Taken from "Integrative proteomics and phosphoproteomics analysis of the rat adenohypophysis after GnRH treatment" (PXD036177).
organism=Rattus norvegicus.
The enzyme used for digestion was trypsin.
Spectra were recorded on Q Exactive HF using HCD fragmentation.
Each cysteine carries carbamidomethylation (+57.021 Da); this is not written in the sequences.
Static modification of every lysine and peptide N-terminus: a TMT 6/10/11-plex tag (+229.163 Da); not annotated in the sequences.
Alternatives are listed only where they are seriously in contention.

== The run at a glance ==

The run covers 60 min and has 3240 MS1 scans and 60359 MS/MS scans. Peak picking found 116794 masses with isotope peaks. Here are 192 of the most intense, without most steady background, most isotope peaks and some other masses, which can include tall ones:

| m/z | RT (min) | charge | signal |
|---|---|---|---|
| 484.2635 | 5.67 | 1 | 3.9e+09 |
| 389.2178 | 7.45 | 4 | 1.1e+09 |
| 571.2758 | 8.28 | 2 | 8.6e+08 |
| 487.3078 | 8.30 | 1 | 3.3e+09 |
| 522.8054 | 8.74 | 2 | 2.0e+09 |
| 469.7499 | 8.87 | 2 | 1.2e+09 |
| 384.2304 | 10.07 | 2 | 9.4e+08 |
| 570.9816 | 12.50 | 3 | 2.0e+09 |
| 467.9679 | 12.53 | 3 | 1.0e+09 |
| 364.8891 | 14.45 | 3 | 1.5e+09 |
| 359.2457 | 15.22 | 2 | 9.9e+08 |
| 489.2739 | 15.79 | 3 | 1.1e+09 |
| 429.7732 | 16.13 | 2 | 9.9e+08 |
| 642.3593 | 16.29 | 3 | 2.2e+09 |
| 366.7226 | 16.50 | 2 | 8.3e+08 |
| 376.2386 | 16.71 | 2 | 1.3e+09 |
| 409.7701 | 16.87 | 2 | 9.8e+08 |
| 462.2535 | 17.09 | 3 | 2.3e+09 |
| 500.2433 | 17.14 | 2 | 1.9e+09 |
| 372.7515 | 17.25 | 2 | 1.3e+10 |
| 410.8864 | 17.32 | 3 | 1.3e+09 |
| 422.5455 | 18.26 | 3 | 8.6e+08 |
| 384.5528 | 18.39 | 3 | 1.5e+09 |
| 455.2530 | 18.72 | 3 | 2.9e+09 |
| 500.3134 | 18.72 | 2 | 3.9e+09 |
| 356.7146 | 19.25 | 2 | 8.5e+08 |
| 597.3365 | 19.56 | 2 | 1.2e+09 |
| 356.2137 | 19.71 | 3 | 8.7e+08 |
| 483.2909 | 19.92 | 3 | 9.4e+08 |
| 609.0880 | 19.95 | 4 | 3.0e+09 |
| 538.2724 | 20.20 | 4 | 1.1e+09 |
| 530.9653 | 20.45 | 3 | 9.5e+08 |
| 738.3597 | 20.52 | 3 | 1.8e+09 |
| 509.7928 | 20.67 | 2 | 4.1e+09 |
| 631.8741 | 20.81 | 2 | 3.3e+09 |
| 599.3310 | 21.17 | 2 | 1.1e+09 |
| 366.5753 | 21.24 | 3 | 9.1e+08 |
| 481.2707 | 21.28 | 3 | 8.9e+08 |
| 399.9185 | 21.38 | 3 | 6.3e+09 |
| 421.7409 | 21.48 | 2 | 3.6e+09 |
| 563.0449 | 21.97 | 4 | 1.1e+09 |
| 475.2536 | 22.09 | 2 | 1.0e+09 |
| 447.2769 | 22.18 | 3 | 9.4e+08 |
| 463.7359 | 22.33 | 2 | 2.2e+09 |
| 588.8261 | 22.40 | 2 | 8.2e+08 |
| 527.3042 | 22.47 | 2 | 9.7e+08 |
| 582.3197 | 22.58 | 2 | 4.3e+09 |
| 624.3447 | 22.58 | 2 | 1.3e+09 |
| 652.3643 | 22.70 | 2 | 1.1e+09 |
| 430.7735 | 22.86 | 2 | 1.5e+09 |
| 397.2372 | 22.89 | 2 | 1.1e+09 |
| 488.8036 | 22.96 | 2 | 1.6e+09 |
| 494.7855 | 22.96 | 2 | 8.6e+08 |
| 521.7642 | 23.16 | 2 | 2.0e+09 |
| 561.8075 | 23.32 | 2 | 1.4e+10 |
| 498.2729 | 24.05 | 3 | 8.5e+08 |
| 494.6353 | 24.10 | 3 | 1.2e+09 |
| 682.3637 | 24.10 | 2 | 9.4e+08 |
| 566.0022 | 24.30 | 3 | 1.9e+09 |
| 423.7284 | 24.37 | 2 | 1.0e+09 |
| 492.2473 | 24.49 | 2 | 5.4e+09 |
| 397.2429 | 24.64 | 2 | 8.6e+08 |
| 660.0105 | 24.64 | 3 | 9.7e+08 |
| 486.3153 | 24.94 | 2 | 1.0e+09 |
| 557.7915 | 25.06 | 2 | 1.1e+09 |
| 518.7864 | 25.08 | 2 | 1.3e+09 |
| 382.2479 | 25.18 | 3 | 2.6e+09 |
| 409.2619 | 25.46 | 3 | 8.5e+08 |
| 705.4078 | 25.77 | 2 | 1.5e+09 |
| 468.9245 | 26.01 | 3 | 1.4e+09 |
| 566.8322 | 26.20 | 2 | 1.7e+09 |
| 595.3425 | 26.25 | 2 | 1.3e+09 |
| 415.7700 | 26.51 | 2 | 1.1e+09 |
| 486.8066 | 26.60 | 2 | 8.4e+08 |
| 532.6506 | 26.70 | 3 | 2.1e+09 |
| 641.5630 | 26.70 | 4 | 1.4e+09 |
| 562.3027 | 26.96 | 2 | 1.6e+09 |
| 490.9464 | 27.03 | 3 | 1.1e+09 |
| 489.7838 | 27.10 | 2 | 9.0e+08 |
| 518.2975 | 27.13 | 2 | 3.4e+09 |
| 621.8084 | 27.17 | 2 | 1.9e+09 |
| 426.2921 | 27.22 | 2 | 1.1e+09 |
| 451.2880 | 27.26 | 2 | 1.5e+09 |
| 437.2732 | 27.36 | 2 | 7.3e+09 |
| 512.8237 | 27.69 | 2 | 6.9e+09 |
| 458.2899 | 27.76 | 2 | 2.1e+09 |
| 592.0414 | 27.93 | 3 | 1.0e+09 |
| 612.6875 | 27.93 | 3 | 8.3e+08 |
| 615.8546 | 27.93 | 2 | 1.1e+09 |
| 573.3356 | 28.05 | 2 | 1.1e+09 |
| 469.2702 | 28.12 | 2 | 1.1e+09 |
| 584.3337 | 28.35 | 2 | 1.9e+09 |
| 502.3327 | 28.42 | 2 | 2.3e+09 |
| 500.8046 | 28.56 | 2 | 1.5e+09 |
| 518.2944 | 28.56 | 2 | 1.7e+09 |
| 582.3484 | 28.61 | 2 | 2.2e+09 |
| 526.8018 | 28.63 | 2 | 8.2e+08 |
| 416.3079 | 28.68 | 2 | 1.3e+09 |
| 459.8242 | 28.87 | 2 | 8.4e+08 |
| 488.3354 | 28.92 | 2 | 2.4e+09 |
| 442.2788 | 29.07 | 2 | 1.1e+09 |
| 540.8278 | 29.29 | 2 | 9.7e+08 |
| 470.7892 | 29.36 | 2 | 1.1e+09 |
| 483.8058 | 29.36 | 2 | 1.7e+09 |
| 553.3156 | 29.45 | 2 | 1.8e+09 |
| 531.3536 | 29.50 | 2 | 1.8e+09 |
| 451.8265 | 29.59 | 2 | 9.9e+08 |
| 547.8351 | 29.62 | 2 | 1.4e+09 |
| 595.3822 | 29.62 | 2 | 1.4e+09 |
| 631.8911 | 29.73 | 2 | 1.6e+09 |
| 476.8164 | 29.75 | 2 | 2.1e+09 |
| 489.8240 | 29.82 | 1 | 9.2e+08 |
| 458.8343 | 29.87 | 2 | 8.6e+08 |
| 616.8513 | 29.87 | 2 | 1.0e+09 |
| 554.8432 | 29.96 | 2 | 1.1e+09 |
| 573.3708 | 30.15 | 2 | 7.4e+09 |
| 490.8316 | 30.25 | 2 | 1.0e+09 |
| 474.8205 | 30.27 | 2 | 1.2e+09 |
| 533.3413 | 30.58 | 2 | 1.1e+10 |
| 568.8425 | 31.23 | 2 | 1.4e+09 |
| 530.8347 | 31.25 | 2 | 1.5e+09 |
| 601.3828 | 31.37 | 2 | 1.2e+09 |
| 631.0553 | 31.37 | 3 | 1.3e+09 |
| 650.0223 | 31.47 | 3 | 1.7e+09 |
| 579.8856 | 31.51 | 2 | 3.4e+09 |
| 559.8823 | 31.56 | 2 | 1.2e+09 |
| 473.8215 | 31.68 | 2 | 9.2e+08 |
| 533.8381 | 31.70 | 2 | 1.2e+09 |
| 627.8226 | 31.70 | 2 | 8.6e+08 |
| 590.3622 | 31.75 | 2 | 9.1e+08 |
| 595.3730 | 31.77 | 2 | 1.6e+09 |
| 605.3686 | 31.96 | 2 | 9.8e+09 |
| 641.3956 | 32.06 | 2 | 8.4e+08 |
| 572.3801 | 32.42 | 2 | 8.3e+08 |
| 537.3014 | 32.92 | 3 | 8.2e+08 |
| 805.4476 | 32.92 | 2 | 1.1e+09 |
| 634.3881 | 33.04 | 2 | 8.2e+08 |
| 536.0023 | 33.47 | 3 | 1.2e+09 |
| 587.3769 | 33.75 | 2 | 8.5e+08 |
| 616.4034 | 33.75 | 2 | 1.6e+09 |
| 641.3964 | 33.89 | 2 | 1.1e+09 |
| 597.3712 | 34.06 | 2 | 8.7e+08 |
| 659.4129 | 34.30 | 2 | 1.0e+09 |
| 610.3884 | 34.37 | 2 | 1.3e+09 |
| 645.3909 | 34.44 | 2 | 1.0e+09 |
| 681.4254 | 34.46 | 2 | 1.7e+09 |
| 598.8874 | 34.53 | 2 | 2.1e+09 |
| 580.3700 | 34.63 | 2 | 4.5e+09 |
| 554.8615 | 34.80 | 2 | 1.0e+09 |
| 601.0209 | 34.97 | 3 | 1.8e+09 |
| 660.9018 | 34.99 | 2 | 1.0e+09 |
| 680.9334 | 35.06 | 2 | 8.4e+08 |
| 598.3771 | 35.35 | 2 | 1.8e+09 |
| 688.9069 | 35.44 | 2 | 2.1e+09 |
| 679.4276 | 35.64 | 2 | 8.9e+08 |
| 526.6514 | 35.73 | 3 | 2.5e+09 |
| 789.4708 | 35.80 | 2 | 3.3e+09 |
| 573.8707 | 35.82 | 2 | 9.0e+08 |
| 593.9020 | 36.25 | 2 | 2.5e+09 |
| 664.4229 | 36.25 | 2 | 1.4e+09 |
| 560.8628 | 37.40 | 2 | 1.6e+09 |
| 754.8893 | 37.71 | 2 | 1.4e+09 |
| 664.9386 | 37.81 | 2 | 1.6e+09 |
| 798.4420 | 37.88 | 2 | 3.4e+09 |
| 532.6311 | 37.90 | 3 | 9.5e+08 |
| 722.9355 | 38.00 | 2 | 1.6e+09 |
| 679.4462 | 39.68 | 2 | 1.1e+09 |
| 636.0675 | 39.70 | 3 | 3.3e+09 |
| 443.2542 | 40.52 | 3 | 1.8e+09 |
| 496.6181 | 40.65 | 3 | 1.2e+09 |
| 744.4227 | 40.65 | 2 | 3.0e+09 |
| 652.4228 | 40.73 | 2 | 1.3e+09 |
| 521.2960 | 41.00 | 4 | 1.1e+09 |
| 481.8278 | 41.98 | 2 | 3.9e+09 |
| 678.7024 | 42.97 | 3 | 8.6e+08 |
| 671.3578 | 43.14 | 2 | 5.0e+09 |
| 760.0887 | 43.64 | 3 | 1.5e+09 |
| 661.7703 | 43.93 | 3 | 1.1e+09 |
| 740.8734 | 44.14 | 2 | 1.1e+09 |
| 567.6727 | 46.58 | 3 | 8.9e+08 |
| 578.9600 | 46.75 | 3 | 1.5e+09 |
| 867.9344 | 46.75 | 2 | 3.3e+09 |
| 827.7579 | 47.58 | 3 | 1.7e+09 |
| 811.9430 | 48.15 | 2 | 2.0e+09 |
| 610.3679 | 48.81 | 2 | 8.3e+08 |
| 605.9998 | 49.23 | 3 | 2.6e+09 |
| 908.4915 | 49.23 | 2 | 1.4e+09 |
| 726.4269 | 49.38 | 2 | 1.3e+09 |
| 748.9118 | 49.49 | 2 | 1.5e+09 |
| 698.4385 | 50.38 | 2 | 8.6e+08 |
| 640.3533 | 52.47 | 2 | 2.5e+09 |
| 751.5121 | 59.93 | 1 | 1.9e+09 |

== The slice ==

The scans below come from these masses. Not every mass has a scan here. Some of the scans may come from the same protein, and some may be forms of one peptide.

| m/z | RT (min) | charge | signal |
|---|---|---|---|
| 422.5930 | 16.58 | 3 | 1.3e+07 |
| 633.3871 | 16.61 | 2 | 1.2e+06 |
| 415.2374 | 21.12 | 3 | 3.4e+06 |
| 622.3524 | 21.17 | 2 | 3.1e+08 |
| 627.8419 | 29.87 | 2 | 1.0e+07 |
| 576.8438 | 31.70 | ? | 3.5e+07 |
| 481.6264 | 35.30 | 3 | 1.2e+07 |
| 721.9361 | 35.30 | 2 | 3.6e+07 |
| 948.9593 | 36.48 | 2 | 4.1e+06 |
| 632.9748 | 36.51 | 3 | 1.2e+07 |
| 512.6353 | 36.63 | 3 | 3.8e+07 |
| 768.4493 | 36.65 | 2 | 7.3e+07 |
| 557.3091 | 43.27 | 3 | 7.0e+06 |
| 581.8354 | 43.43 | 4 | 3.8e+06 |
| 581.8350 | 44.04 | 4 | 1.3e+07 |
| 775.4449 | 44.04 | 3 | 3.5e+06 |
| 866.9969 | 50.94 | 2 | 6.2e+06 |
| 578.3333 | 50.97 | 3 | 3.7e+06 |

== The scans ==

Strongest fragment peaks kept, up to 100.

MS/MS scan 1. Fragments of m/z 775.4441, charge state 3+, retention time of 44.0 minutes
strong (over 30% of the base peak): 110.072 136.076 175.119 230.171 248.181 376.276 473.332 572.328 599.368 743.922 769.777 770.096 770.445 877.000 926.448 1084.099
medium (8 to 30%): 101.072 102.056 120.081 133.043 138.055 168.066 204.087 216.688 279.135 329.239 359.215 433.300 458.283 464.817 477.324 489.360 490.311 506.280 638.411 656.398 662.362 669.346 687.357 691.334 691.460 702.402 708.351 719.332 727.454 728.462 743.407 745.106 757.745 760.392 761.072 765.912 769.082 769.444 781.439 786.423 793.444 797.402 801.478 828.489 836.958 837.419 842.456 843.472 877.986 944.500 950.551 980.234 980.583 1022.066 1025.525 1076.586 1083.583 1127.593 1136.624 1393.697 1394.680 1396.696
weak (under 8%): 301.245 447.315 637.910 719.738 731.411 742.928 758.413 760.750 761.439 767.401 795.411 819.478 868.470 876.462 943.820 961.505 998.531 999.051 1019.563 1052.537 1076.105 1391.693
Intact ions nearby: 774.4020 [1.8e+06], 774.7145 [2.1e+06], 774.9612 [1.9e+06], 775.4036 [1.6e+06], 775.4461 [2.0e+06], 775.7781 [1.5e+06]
Identified fragments:
- E immonium, 102.056
- H immonium, 110.072
- F immonium, 120.081
- y1, 175.119
- cleaved tag, 230.171
- a1, 301.245
- b1, 329.239
- b2, 458.283
- b4^2, 464.817
- y4, 572.328
- b7^2, 599.368
- b8^2, 656.398
- y5, 687.357
- b10-NH3^2, 761.439
- parent-H2O^3, 769.444
- parent-NH3^3, 769.777
- y6, 786.423
- b11^2, 819.478
- b12^2, 877.000
- y15^2, 998.531
- y9, 1127.593
- y12, 1396.696
Best hit: VELKPGDNLNVN(deam)FHLR
Estimated confidence: 0.98

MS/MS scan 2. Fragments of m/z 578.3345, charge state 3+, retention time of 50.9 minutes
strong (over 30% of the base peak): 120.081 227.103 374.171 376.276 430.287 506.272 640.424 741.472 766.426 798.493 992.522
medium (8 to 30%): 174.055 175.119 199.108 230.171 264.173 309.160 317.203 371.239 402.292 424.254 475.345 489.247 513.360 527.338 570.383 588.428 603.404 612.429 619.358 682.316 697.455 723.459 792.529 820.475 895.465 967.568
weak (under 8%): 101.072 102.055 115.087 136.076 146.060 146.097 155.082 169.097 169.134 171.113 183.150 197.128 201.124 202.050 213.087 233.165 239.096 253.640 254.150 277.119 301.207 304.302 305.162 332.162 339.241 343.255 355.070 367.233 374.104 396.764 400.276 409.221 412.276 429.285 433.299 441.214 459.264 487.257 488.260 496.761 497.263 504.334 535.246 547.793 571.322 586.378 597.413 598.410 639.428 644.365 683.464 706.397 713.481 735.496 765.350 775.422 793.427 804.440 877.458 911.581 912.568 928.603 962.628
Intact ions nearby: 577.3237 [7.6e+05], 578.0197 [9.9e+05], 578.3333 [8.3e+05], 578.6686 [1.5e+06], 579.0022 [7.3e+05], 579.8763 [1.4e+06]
Identified fragments:
- E immonium, 102.055
- F immonium, 120.081
- TP-CO internal, 171.113
- y1, 175.119
- TP internal, 199.108
- PE internal, 227.103
- cleaved tag, 230.171
- y4^2, 253.640
- EF internal, 277.119
- y2-NH3, 305.162
- b1, 317.203
- PSF internal, 332.162
- PEF internal, 374.171
- a2, 402.292
- y3, 409.221
- b2-H2O, 412.276
- b2, 430.287
- PEFI internal, 487.257
- y4-H2O, 488.260
- y4-NH3, 489.247
- y8^2, 496.761
- y8^2 13C, 497.263
- y4, 506.272
- b3, 527.338
- a4, 612.429
- y5, 619.358
- b4, 640.424
- a5, 713.481
- b5-H2O, 723.459
- b5, 741.472
- y6, 766.426
- y7-H2O, 877.458
- y7, 895.465
- b7, 967.568
- y8, 992.522
Best hit: SLPITPEFIPSFR
Estimated confidence: 0.99

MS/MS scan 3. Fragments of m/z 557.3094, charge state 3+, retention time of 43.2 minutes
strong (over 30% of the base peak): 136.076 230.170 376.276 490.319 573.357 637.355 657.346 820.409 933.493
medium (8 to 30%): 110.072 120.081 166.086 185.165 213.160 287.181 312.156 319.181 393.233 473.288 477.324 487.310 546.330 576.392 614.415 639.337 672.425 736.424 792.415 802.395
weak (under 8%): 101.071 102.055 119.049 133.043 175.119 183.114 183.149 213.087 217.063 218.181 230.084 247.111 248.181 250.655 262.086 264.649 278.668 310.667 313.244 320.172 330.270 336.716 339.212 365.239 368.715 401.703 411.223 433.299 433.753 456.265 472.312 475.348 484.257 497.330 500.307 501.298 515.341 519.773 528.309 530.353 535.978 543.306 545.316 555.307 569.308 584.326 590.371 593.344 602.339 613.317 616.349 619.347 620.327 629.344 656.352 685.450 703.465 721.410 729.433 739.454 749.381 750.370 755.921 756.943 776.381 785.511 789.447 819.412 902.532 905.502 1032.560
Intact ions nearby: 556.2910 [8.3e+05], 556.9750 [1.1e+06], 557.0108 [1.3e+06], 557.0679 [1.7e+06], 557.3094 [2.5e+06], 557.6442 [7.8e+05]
Identified fragments:
- Y immonium, 136.076
- LV-CO internal, 185.165
- LV internal, 213.160
- cleaved tag, 230.170
- VM(ox) internal, 247.111
- M(ox)N internal, 262.086
- y3-CH4SO^2, 287.181
- y3-NH3^2, 310.667
- y3^2, 319.181
- y4-CH4SO^2, 336.716
- a1, 365.239
- y4^2, 368.715
- y1, 376.276
- b1, 393.233
- y2-H2O, 472.312
- y2-NH3, 473.288
- y2, 490.319
- y3-CH4SO, 573.357
- y3-H2O, 619.347
- y3-NH3, 620.327
- a3, 629.344
- y3, 637.355
- b3-H2O, 639.337
- b3, 657.346
- y4-CH4SO, 672.425
- y4, 736.424
- y5-CH4SO, 785.511
- a4, 792.415
- b4-H2O, 802.395
- b4, 820.409
- a5, 905.502
- b5, 933.493
- b6, 1032.560
Best hit: YYTYLVM(ox)NK selected as M+1
Estimated confidence: 0.99

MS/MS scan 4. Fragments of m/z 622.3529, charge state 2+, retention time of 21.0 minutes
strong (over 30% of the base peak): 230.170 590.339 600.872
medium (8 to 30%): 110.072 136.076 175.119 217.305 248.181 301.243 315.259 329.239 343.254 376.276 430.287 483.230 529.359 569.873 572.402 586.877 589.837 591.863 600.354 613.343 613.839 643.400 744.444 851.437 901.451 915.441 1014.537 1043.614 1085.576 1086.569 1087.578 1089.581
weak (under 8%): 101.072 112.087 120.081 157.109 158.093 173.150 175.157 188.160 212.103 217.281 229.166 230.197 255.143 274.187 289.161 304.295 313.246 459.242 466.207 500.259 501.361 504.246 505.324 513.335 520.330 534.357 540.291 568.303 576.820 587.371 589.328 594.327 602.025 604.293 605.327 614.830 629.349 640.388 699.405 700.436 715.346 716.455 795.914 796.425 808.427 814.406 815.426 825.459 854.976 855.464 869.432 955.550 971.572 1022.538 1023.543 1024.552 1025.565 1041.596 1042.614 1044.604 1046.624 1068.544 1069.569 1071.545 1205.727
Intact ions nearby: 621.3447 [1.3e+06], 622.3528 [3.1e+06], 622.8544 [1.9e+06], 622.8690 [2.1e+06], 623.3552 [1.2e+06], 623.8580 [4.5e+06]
Identified fragments:
- R-NH3 immonium, 112.087
- y1-H2O, 157.109
- y1-NH3, 158.093
- y1, 175.119
- cleaved tag, 230.170
- y2, 289.161
- a1, 315.259
- b1, 343.254
- b2, 430.287
- y4-NH3, 483.230
- y4, 500.259
- a3, 501.361
- b3, 529.359
- parent-H2O^2, 613.343
- parent-NH3^2, 613.839
- b4, 643.400
- y6, 715.346
- a5, 716.455
- b5, 744.444
- y7, 814.406
- y8, 901.451
- b7, 955.550
- a8, 1041.596
- b8, 1069.569
Best hit: LSVNTPNNR
Estimated confidence: 0.99

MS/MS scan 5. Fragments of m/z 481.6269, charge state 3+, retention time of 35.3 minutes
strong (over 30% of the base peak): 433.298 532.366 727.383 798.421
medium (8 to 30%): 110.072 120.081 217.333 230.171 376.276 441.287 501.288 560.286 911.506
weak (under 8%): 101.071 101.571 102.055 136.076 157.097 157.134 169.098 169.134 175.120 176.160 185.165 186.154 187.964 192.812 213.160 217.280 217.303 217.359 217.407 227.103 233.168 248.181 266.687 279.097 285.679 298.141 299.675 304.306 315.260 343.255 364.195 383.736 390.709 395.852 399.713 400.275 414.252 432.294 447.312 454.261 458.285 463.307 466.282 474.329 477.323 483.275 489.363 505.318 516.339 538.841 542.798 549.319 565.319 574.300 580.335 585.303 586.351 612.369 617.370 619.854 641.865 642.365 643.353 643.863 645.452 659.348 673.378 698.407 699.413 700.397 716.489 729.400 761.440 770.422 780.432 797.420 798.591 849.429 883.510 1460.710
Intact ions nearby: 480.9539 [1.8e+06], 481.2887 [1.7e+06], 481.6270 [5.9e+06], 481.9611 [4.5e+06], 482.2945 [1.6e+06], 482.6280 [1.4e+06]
Identified fragments:
- E immonium, 102.055
- VG internal, 157.097
- LV-CO internal, 185.165
- LV internal, 213.160
- PE internal, 227.103
- cleaved tag, 230.171
- y3^2, 266.687
- PEA internal, 298.141
- y1, 376.276
- b2, 414.252
- y2, 433.298
- b3-H2O, 483.275
- b3, 501.288
- y3, 532.366
- b4-H2O, 580.335
- y4, 645.452
- y5, 716.489
- b5, 727.383
- a6, 770.422
- b6, 798.421
- a7, 883.510
- b7, 911.506
Best hit: PSSPEALVGK
Estimated confidence: 0.99

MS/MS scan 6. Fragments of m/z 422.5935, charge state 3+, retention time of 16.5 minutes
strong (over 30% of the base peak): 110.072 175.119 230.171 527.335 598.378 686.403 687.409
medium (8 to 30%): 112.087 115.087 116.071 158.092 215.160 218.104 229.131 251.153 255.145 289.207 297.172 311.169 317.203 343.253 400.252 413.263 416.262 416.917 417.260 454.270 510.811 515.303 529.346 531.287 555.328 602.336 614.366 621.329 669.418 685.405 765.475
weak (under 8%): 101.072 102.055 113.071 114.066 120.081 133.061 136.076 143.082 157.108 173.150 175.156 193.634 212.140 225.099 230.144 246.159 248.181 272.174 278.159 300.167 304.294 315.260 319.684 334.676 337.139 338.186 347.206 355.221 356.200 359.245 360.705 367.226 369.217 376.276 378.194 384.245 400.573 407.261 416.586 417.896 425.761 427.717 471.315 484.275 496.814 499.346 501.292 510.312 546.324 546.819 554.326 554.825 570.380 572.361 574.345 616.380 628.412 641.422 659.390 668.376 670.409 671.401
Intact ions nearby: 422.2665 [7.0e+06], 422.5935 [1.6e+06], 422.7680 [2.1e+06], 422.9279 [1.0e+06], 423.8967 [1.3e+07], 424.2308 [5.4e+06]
Identified fragments:
- H immonium, 110.072
- R-NH3 immonium, 112.087
- y1-H2O, 157.108
- y1-NH3, 158.092
- y1, 175.119
- y2-NH3, 229.131
- cleaved tag, 230.171
- y2, 246.159
- b2^2, 251.153
- b3-NH3^2, 311.169
- b3^2, 319.684
- y3, 359.245
- b4-NH3^2, 360.705
- b4^2, 369.217
- y4, 416.262
- parent-H2O^3, 416.586
- parent-NH3^3, 416.917
- b5^2, 425.761
- b6^2, 454.270
- b2-NH3, 484.275
- b2, 501.292
- b7^2, 510.811
- y5, 529.346
- b8^2, 546.324
- b3-NH3, 621.329
- y6, 628.412
- y7, 765.475
Best hit: RDHVLGLAR
Estimated confidence: 0.99

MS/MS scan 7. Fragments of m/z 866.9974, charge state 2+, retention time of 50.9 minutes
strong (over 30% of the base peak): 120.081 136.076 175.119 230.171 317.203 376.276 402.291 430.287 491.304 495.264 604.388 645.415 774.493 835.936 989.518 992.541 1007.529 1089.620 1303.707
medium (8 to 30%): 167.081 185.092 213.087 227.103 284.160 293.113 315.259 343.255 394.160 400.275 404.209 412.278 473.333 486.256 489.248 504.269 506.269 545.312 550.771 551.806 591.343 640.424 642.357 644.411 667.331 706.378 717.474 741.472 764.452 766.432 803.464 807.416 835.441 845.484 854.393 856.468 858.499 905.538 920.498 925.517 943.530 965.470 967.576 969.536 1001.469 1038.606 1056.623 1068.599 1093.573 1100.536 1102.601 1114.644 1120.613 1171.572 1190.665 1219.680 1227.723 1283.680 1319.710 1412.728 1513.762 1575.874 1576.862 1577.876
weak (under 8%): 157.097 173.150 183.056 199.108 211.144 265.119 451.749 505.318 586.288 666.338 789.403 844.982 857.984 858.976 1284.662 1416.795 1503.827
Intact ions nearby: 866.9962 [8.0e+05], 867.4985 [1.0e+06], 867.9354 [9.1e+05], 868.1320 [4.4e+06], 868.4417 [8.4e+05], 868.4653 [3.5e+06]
The same neutral mass as scan 2, at another charge and at about the same time. Shared peaks include that scan's b1, b2, b4, b5, b7, y1, y4 and y6.
Identified fragments:
- F immonium, 120.081
- y1, 175.119
- cleaved tag, 230.171
- b1, 317.203
- a2, 402.291
- b2-H2O, 412.278
- b2, 430.287
- y4-NH3, 489.248
- y4, 506.269
- b4, 640.424
- b5, 741.472
- y6, 766.432
- parent-H2O^2, 857.984
- b7, 967.576
- y9, 1093.573
- b8, 1114.644
- b9, 1227.723
- y11, 1303.707
- y12, 1416.795
Best hit: SLPITPEFIPSFR
Estimated confidence: 0.99

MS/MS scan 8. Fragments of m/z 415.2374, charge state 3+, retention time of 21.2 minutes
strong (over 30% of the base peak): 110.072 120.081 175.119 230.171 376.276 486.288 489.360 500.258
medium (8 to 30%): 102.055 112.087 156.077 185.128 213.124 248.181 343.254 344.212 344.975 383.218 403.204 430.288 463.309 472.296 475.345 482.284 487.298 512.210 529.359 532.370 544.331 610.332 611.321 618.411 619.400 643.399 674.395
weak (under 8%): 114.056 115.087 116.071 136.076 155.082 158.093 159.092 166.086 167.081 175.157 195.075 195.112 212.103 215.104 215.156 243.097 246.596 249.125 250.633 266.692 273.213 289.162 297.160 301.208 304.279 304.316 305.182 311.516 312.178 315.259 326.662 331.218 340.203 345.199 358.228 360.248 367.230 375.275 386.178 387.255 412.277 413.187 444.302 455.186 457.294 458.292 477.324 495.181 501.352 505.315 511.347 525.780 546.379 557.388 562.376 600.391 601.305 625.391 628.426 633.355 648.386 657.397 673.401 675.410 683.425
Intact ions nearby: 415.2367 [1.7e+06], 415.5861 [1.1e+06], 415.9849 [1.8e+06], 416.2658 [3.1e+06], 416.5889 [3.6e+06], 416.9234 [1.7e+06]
Same neutral mass as scan 4, at another charge and at about the same time. Shared peaks include scan 4's b1, b2, b3, b4, y1, y2 and y4.
Identified fragments:
- R-NH3 immonium, 112.087
- y1-NH3, 158.093
- y1, 175.119
- cleaved tag, 230.171
- y4^2, 250.633
- y2, 289.162
- a1, 315.259
- b1, 343.254
- y3-NH3, 386.178
- y3, 403.204
- b2-H2O, 412.277
- b2, 430.288
- y4, 500.258
- b3-H2O, 511.347
- b3, 529.359
- y5, 601.305
- b4-H2O, 625.391
- b4, 643.399
Best hit: LSVNTPNNR
Estimated confidence: 0.99

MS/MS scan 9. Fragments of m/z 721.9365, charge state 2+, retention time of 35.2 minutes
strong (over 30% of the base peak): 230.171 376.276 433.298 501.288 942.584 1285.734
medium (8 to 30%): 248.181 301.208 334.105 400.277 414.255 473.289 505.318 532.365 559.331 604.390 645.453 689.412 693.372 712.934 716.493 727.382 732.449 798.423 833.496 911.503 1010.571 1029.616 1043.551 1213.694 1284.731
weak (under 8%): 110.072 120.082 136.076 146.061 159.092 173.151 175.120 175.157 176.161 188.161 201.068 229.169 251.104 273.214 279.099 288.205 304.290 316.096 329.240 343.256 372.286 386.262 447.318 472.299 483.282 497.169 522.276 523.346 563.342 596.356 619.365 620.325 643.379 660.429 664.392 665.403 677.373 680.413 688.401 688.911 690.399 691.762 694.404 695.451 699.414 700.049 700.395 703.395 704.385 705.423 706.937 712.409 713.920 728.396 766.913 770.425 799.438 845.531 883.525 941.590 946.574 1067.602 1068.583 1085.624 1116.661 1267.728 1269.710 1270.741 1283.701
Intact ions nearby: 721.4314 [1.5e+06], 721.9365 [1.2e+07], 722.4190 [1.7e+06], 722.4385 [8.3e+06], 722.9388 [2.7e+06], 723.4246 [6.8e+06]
Same neutral mass as scan 5, at another charge and at about the same time. The peaks in common include scan 5's b5, b6, b7, y1, y2, y3, y4 and y5.
Identified fragments:
- cleaved tag, 230.171
- y1, 376.276
- a2, 386.262
- b2, 414.255
- y2, 433.298
- a3, 473.289
- b3-H2O, 483.282
- b3, 501.288
- y3, 532.365
- y4, 645.453
- parent-H2O^2, 712.934
- y5, 716.493
- b5, 727.382
- a6, 770.425
- b6, 798.423
- y6, 845.531
- b7, 911.503
- y7, 942.584
- b8, 1010.571
- y8, 1029.616
- b9, 1067.602
- y9, 1116.661
Best hit: PSSPEALVGK
Estimated confidence: 0.99

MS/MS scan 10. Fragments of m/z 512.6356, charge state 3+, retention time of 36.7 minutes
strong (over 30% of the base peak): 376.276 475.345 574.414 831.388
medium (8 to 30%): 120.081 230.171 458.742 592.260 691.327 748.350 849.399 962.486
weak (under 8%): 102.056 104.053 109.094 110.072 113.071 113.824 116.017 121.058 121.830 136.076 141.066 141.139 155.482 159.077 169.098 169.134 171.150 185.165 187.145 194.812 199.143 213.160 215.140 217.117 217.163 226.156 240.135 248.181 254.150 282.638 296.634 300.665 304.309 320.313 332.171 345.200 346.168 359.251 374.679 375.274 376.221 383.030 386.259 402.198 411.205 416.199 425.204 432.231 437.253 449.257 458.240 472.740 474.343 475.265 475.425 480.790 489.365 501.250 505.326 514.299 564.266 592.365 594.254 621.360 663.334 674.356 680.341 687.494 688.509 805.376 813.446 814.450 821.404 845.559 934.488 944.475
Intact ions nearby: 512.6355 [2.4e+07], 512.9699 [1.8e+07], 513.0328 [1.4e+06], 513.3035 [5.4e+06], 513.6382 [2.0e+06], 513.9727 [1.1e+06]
Identified fragments:
- GT-H2O internal, 141.066
- GT internal, 159.077
- VV-CO internal, 171.150
- LV-CO internal, 185.165
- TL-CO internal, 187.145
- VV internal, 199.143
- LV internal, 213.160
- TL internal, 215.140
- cleaved tag, 230.171
- b1, 345.200
- y1-NH3, 359.251
- y1, 376.276
- y5-NH3^2, 386.259
- b2, 432.231
- y2, 475.345
- a3, 564.266
- y3, 574.414
- b3, 592.260
- a4, 663.334
- y4, 687.494
- b4, 691.327
- b5, 748.350
- a6, 821.404
- b6-H2O, 831.388
- y6, 845.559
- b6, 849.399
- a7, 934.488
- b7-H2O, 944.475
- b7, 962.486
Best hit: DSCVGTLVVK
Estimated confidence: 0.99

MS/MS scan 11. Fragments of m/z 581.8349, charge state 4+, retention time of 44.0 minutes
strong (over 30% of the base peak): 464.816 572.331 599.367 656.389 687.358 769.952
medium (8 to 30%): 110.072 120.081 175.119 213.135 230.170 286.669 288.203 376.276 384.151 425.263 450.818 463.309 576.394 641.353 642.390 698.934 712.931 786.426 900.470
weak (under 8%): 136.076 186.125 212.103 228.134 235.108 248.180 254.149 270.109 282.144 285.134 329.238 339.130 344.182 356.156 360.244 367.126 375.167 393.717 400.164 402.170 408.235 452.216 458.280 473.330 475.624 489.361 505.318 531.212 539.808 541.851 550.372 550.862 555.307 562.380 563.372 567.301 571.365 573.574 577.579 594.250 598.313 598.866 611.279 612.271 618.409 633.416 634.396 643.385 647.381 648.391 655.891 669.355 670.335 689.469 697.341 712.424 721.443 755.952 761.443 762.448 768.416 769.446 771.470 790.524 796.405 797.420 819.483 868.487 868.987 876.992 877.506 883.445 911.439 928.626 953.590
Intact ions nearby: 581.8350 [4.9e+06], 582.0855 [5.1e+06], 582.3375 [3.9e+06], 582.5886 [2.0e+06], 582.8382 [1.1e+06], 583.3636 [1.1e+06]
The same neutral mass as scan 1, at another charge and at about the same time. Recurring here: that scan's b7^2, b8^2, b11^2, b12^2, y1, y4, y5 and y6.
Identified fragments:
- H immonium, 110.072
- F immonium, 120.081
- y1, 175.119
- y3^2, 213.135
- NL internal, 228.134
- cleaved tag, 230.170
- PGD internal, 270.109
- FH internal, 285.134
- y4^2, 286.669
- y2, 288.203
- b1, 329.238
- y5^2, 344.182
- PGDN internal, 384.151
- y6^2, 393.717
- N(deam)FH internal, 400.164
- y3-NH3, 408.235
- y3, 425.263
- b2, 458.280
- b4^2, 464.816
- b6^2, 541.851
- y4-NH3, 555.307
- b3, 571.365
- y4, 572.331
- parent-NH3^4, 577.579
- b7^2, 599.367
- PGDNLN internal, 611.279
- b8-H2O^2, 647.381
- b8^2, 656.389
- y5-NH3, 670.335
- y5, 687.358
- b9^2, 712.931
- b10-NH3^2, 761.443
- b10^2, 769.952
- y6, 786.426
- b11^2, 819.483
- b12-NH3^2, 868.487
- b12-NH3^2 13C, 868.987
- b12^2, 876.992
- y7-NH3, 883.445
- y7, 900.470
- b4, 928.626
Best hit: VELKPGDNLNVN(deam)FHLR
Estimated confidence: 0.99

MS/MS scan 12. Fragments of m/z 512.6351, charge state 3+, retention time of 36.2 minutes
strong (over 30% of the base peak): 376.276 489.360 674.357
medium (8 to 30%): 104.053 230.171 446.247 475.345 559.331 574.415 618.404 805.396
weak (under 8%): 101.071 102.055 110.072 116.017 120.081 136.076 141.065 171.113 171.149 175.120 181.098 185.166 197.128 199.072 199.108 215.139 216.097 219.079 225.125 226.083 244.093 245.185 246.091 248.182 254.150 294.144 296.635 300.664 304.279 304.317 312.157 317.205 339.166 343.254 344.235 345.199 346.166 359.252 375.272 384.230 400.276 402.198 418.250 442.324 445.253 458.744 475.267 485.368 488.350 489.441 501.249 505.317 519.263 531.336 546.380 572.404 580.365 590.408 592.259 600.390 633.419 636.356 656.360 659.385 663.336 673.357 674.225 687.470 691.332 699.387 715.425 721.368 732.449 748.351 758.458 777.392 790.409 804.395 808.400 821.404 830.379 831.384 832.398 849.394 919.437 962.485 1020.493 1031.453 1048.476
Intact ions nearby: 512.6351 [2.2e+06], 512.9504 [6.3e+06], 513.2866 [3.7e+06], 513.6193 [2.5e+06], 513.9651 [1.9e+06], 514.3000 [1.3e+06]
Same precursor as scan 10. The peaks in common include scan 10's b3, b4, b5, b6, b7, y1, y2 and y3.
Identified fragments:
- cleaved tag, 230.171
- a1, 317.205
- b1, 345.199
- y1-NH3, 359.252
- y1, 376.276
- y2, 475.345
- y3, 574.415
- b3, 592.259
- a4, 663.336
- b4, 691.332
- b5, 748.351
- a6, 821.404
- b6-H2O, 831.384
- b6, 849.394
- b7, 962.485
Best hit: DSCVGTLVVK
Estimated confidence: 0.99
Apparently also in the isolation window: SEIDMNEIK, 3+, precursor 512.95. Ions: b2 446.247, y2 489.360, b3 559.331, y3 618.404, b4 674.357, y4 732.449, b5 805.396, b6 919.437

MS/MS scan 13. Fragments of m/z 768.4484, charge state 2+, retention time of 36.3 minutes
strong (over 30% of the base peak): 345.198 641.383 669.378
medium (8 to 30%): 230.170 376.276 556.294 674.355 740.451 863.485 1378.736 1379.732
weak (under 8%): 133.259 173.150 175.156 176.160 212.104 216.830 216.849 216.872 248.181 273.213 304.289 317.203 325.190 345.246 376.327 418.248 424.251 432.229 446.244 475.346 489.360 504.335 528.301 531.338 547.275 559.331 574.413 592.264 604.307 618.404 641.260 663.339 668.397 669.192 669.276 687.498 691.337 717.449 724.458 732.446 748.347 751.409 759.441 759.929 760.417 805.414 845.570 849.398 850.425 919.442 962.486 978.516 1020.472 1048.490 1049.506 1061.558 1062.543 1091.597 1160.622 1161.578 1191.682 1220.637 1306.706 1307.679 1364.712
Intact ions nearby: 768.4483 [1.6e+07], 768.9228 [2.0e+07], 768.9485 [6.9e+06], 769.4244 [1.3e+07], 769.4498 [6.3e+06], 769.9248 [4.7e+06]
Same neutral mass as scan 12, at another charge and at about the same time. The peaks in common include scan 12's b3, b4, b5, b6, b7, y1, y2 and y3.
Identified fragments:
- cleaved tag, 230.170
- a1, 317.203
- b1, 345.198
- y1, 376.276
- b2, 432.229
- y2, 475.346
- y3, 574.413
- b3, 592.264
- a4, 663.339
- y4, 687.498
- b4, 691.337
- b5, 748.347
- parent-H2O^2, 759.441
- parent-NH3^2, 759.929
- y6, 845.570
- b6, 849.398
- b7, 962.486
- b8, 1061.558
- b9, 1160.622
Best hit: DSCVGTLVVK
Estimated confidence: 0.99
Apparently also in the isolation window: SEIDMNEIK, 2+, precursor 768.92. Ions: b2 446.244, y2 489.360, b3 559.331, y3 618.404, b4 674.355, y4 732.446, y5 863.485, b6 919.442, y6 978.516, b7 1048.490, y7 1091.597, y8 1220.637

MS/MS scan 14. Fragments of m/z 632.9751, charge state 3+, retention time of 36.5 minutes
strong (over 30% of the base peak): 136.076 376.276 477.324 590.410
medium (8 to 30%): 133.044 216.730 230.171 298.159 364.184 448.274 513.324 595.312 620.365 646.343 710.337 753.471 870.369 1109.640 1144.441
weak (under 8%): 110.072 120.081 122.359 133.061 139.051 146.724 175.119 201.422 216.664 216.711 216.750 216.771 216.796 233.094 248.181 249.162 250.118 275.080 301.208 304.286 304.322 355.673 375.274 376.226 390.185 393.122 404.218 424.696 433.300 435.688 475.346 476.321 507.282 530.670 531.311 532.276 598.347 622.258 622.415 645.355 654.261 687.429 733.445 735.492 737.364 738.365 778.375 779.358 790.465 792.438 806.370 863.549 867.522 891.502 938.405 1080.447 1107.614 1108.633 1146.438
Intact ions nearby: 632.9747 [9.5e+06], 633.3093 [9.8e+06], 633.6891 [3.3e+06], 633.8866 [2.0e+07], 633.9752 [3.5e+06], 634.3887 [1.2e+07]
Identified fragments:
- F immonium, 120.081
- C(cam) immonium, 133.044
- Y immonium, 136.076
- cleaved tag, 230.171
- CN internal, 275.080
- b1, 301.208
- y1, 376.276
- b2, 448.274
- y2, 477.324
- b3-CH4SO, 531.311
- y3, 590.410
- b3, 595.312
- b4-CH4SO, 646.343
- b4, 710.337
- y4, 753.471
- b5-CH4SO, 806.370
- y5, 867.522
- b5, 870.369
- b7-CH4SO, 1080.447
- b7, 1144.441
Best hit: AFM(ox)DCCNYITK
Estimated confidence: 0.99

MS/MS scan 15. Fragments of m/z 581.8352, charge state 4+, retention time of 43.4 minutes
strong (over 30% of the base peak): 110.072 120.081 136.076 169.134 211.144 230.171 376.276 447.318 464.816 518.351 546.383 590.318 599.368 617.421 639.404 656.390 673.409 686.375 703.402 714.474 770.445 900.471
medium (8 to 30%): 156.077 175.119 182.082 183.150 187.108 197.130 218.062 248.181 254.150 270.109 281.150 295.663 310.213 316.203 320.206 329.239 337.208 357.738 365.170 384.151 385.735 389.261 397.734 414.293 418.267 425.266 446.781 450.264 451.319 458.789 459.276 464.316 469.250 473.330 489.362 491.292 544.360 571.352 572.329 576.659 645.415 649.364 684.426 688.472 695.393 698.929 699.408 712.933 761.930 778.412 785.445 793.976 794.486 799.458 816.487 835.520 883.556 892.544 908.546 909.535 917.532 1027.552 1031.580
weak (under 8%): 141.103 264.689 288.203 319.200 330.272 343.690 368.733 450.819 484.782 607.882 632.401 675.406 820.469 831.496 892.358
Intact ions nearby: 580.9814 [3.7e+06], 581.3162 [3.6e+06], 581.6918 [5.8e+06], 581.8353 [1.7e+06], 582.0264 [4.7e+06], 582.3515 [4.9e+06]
The same precursor as scan 11. A modification may sit on another residue here, which would move the fragments between the two sites. Shared peaks include that scan's b7^2, b8^2, b9^2, y1, y2, y3, y4 and y7.
Identified fragments:
- H immonium, 110.072
- F immonium, 120.081
- y1, 175.119
- cleaved tag, 230.171
- PGD internal, 270.109
- y2, 288.203
- b1, 329.239
- y5^2, 343.690
- PGDN internal, 384.151
- y3, 425.266
- b4^2, 464.816
- y4, 572.329
- b7^2, 599.368
- b8^2, 656.390
- y5, 686.375
- b9^2, 712.933
- b10-NH3^2, 761.930
- b10^2, 770.445
- y6, 785.445
- y7, 900.471
Best hit: VELKPGDNLN(deam)VNFHLR
Estimated confidence: 0.99

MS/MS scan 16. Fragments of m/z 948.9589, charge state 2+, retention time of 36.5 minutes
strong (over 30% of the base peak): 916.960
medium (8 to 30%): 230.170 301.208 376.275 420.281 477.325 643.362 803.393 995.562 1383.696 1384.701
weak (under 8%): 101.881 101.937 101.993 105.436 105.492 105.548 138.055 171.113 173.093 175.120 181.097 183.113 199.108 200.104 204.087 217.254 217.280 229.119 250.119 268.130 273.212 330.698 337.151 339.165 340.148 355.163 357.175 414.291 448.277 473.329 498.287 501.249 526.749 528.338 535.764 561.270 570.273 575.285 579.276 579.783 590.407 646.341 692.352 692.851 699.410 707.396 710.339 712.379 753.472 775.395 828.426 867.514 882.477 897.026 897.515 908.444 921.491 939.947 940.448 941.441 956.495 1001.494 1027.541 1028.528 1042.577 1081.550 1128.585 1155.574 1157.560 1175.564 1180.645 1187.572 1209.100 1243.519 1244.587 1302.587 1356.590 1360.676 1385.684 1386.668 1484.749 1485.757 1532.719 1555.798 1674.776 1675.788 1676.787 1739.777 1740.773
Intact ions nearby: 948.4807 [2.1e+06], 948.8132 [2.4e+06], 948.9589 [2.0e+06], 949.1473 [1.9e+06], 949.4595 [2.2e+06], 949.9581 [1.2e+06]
The same neutral mass as scan 14, in a different charge state and at about the same time. Shared peaks include scan 14's b1, b2, b4, y1, y2, y3, y4 and y5.
Identified fragments:
- cleaved tag, 230.170
- a1, 273.212
- b1, 301.208
- y1, 376.275
- a2, 420.281
- b2, 448.277
- y2, 477.325
- y3, 590.407
- b4-CH4SO, 646.341
- b4, 710.339
- y4, 753.472
- y5, 867.514
- parent-CH4SO^2, 916.960
- parent-H2O^2, 939.947
- parent-NH3^2, 940.448
- y6, 1027.541
- y7, 1187.572
- y8, 1302.587
- b9-CH4SO, 1356.590
Best hit: AFM(ox)DCCNYITK
Estimated confidence: 0.99

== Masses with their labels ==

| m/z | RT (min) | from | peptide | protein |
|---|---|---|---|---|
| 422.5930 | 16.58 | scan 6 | RDHVLGLAR | C3 |
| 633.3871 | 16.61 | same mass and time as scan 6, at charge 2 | RDHVLGLAR | C3 |
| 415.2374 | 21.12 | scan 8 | LSVNTPNNR | C3 |
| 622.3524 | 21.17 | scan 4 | LSVNTPNNR | C3 |
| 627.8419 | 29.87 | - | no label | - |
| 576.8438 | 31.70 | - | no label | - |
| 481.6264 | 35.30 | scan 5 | PSSPEALVGK | C3 |
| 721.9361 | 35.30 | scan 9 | PSSPEALVGK | C3 |
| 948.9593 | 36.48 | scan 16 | AFM(ox)DCCNYITK | C3 |
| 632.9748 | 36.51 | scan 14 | AFM(ox)DCCNYITK | C3 |
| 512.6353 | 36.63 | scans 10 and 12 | DSCVGTLVVK | C3 |
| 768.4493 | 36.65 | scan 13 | DSCVGTLVVK | C3 |
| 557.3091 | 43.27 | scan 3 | YYTYLVM(ox)NK selected as M+1 | C3 |
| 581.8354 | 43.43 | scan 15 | VELKPGDNLN(deam)VNFHLR | C3 |
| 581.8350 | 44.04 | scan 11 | VELKPGDNLNVN(deam)FHLR | C3 |
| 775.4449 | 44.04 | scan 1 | VELKPGDNLNVN(deam)FHLR | C3 |
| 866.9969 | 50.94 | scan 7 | SLPITPEFIPSFR | C3 |
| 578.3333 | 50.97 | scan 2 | SLPITPEFIPSFR | C3 |

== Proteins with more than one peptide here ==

- Scans 1, 2, 3, 4, 5, 6, 7, 8, 9, 10, 11, 12, 13, 14, 15 and 16: 8 peptides of Complement C3 (C3, P01026). These scans cover residues 313-322, 408-416, 462-477, 488-496, 517-529, 556-565, 723-733 and 740-748 of its 1663 residues.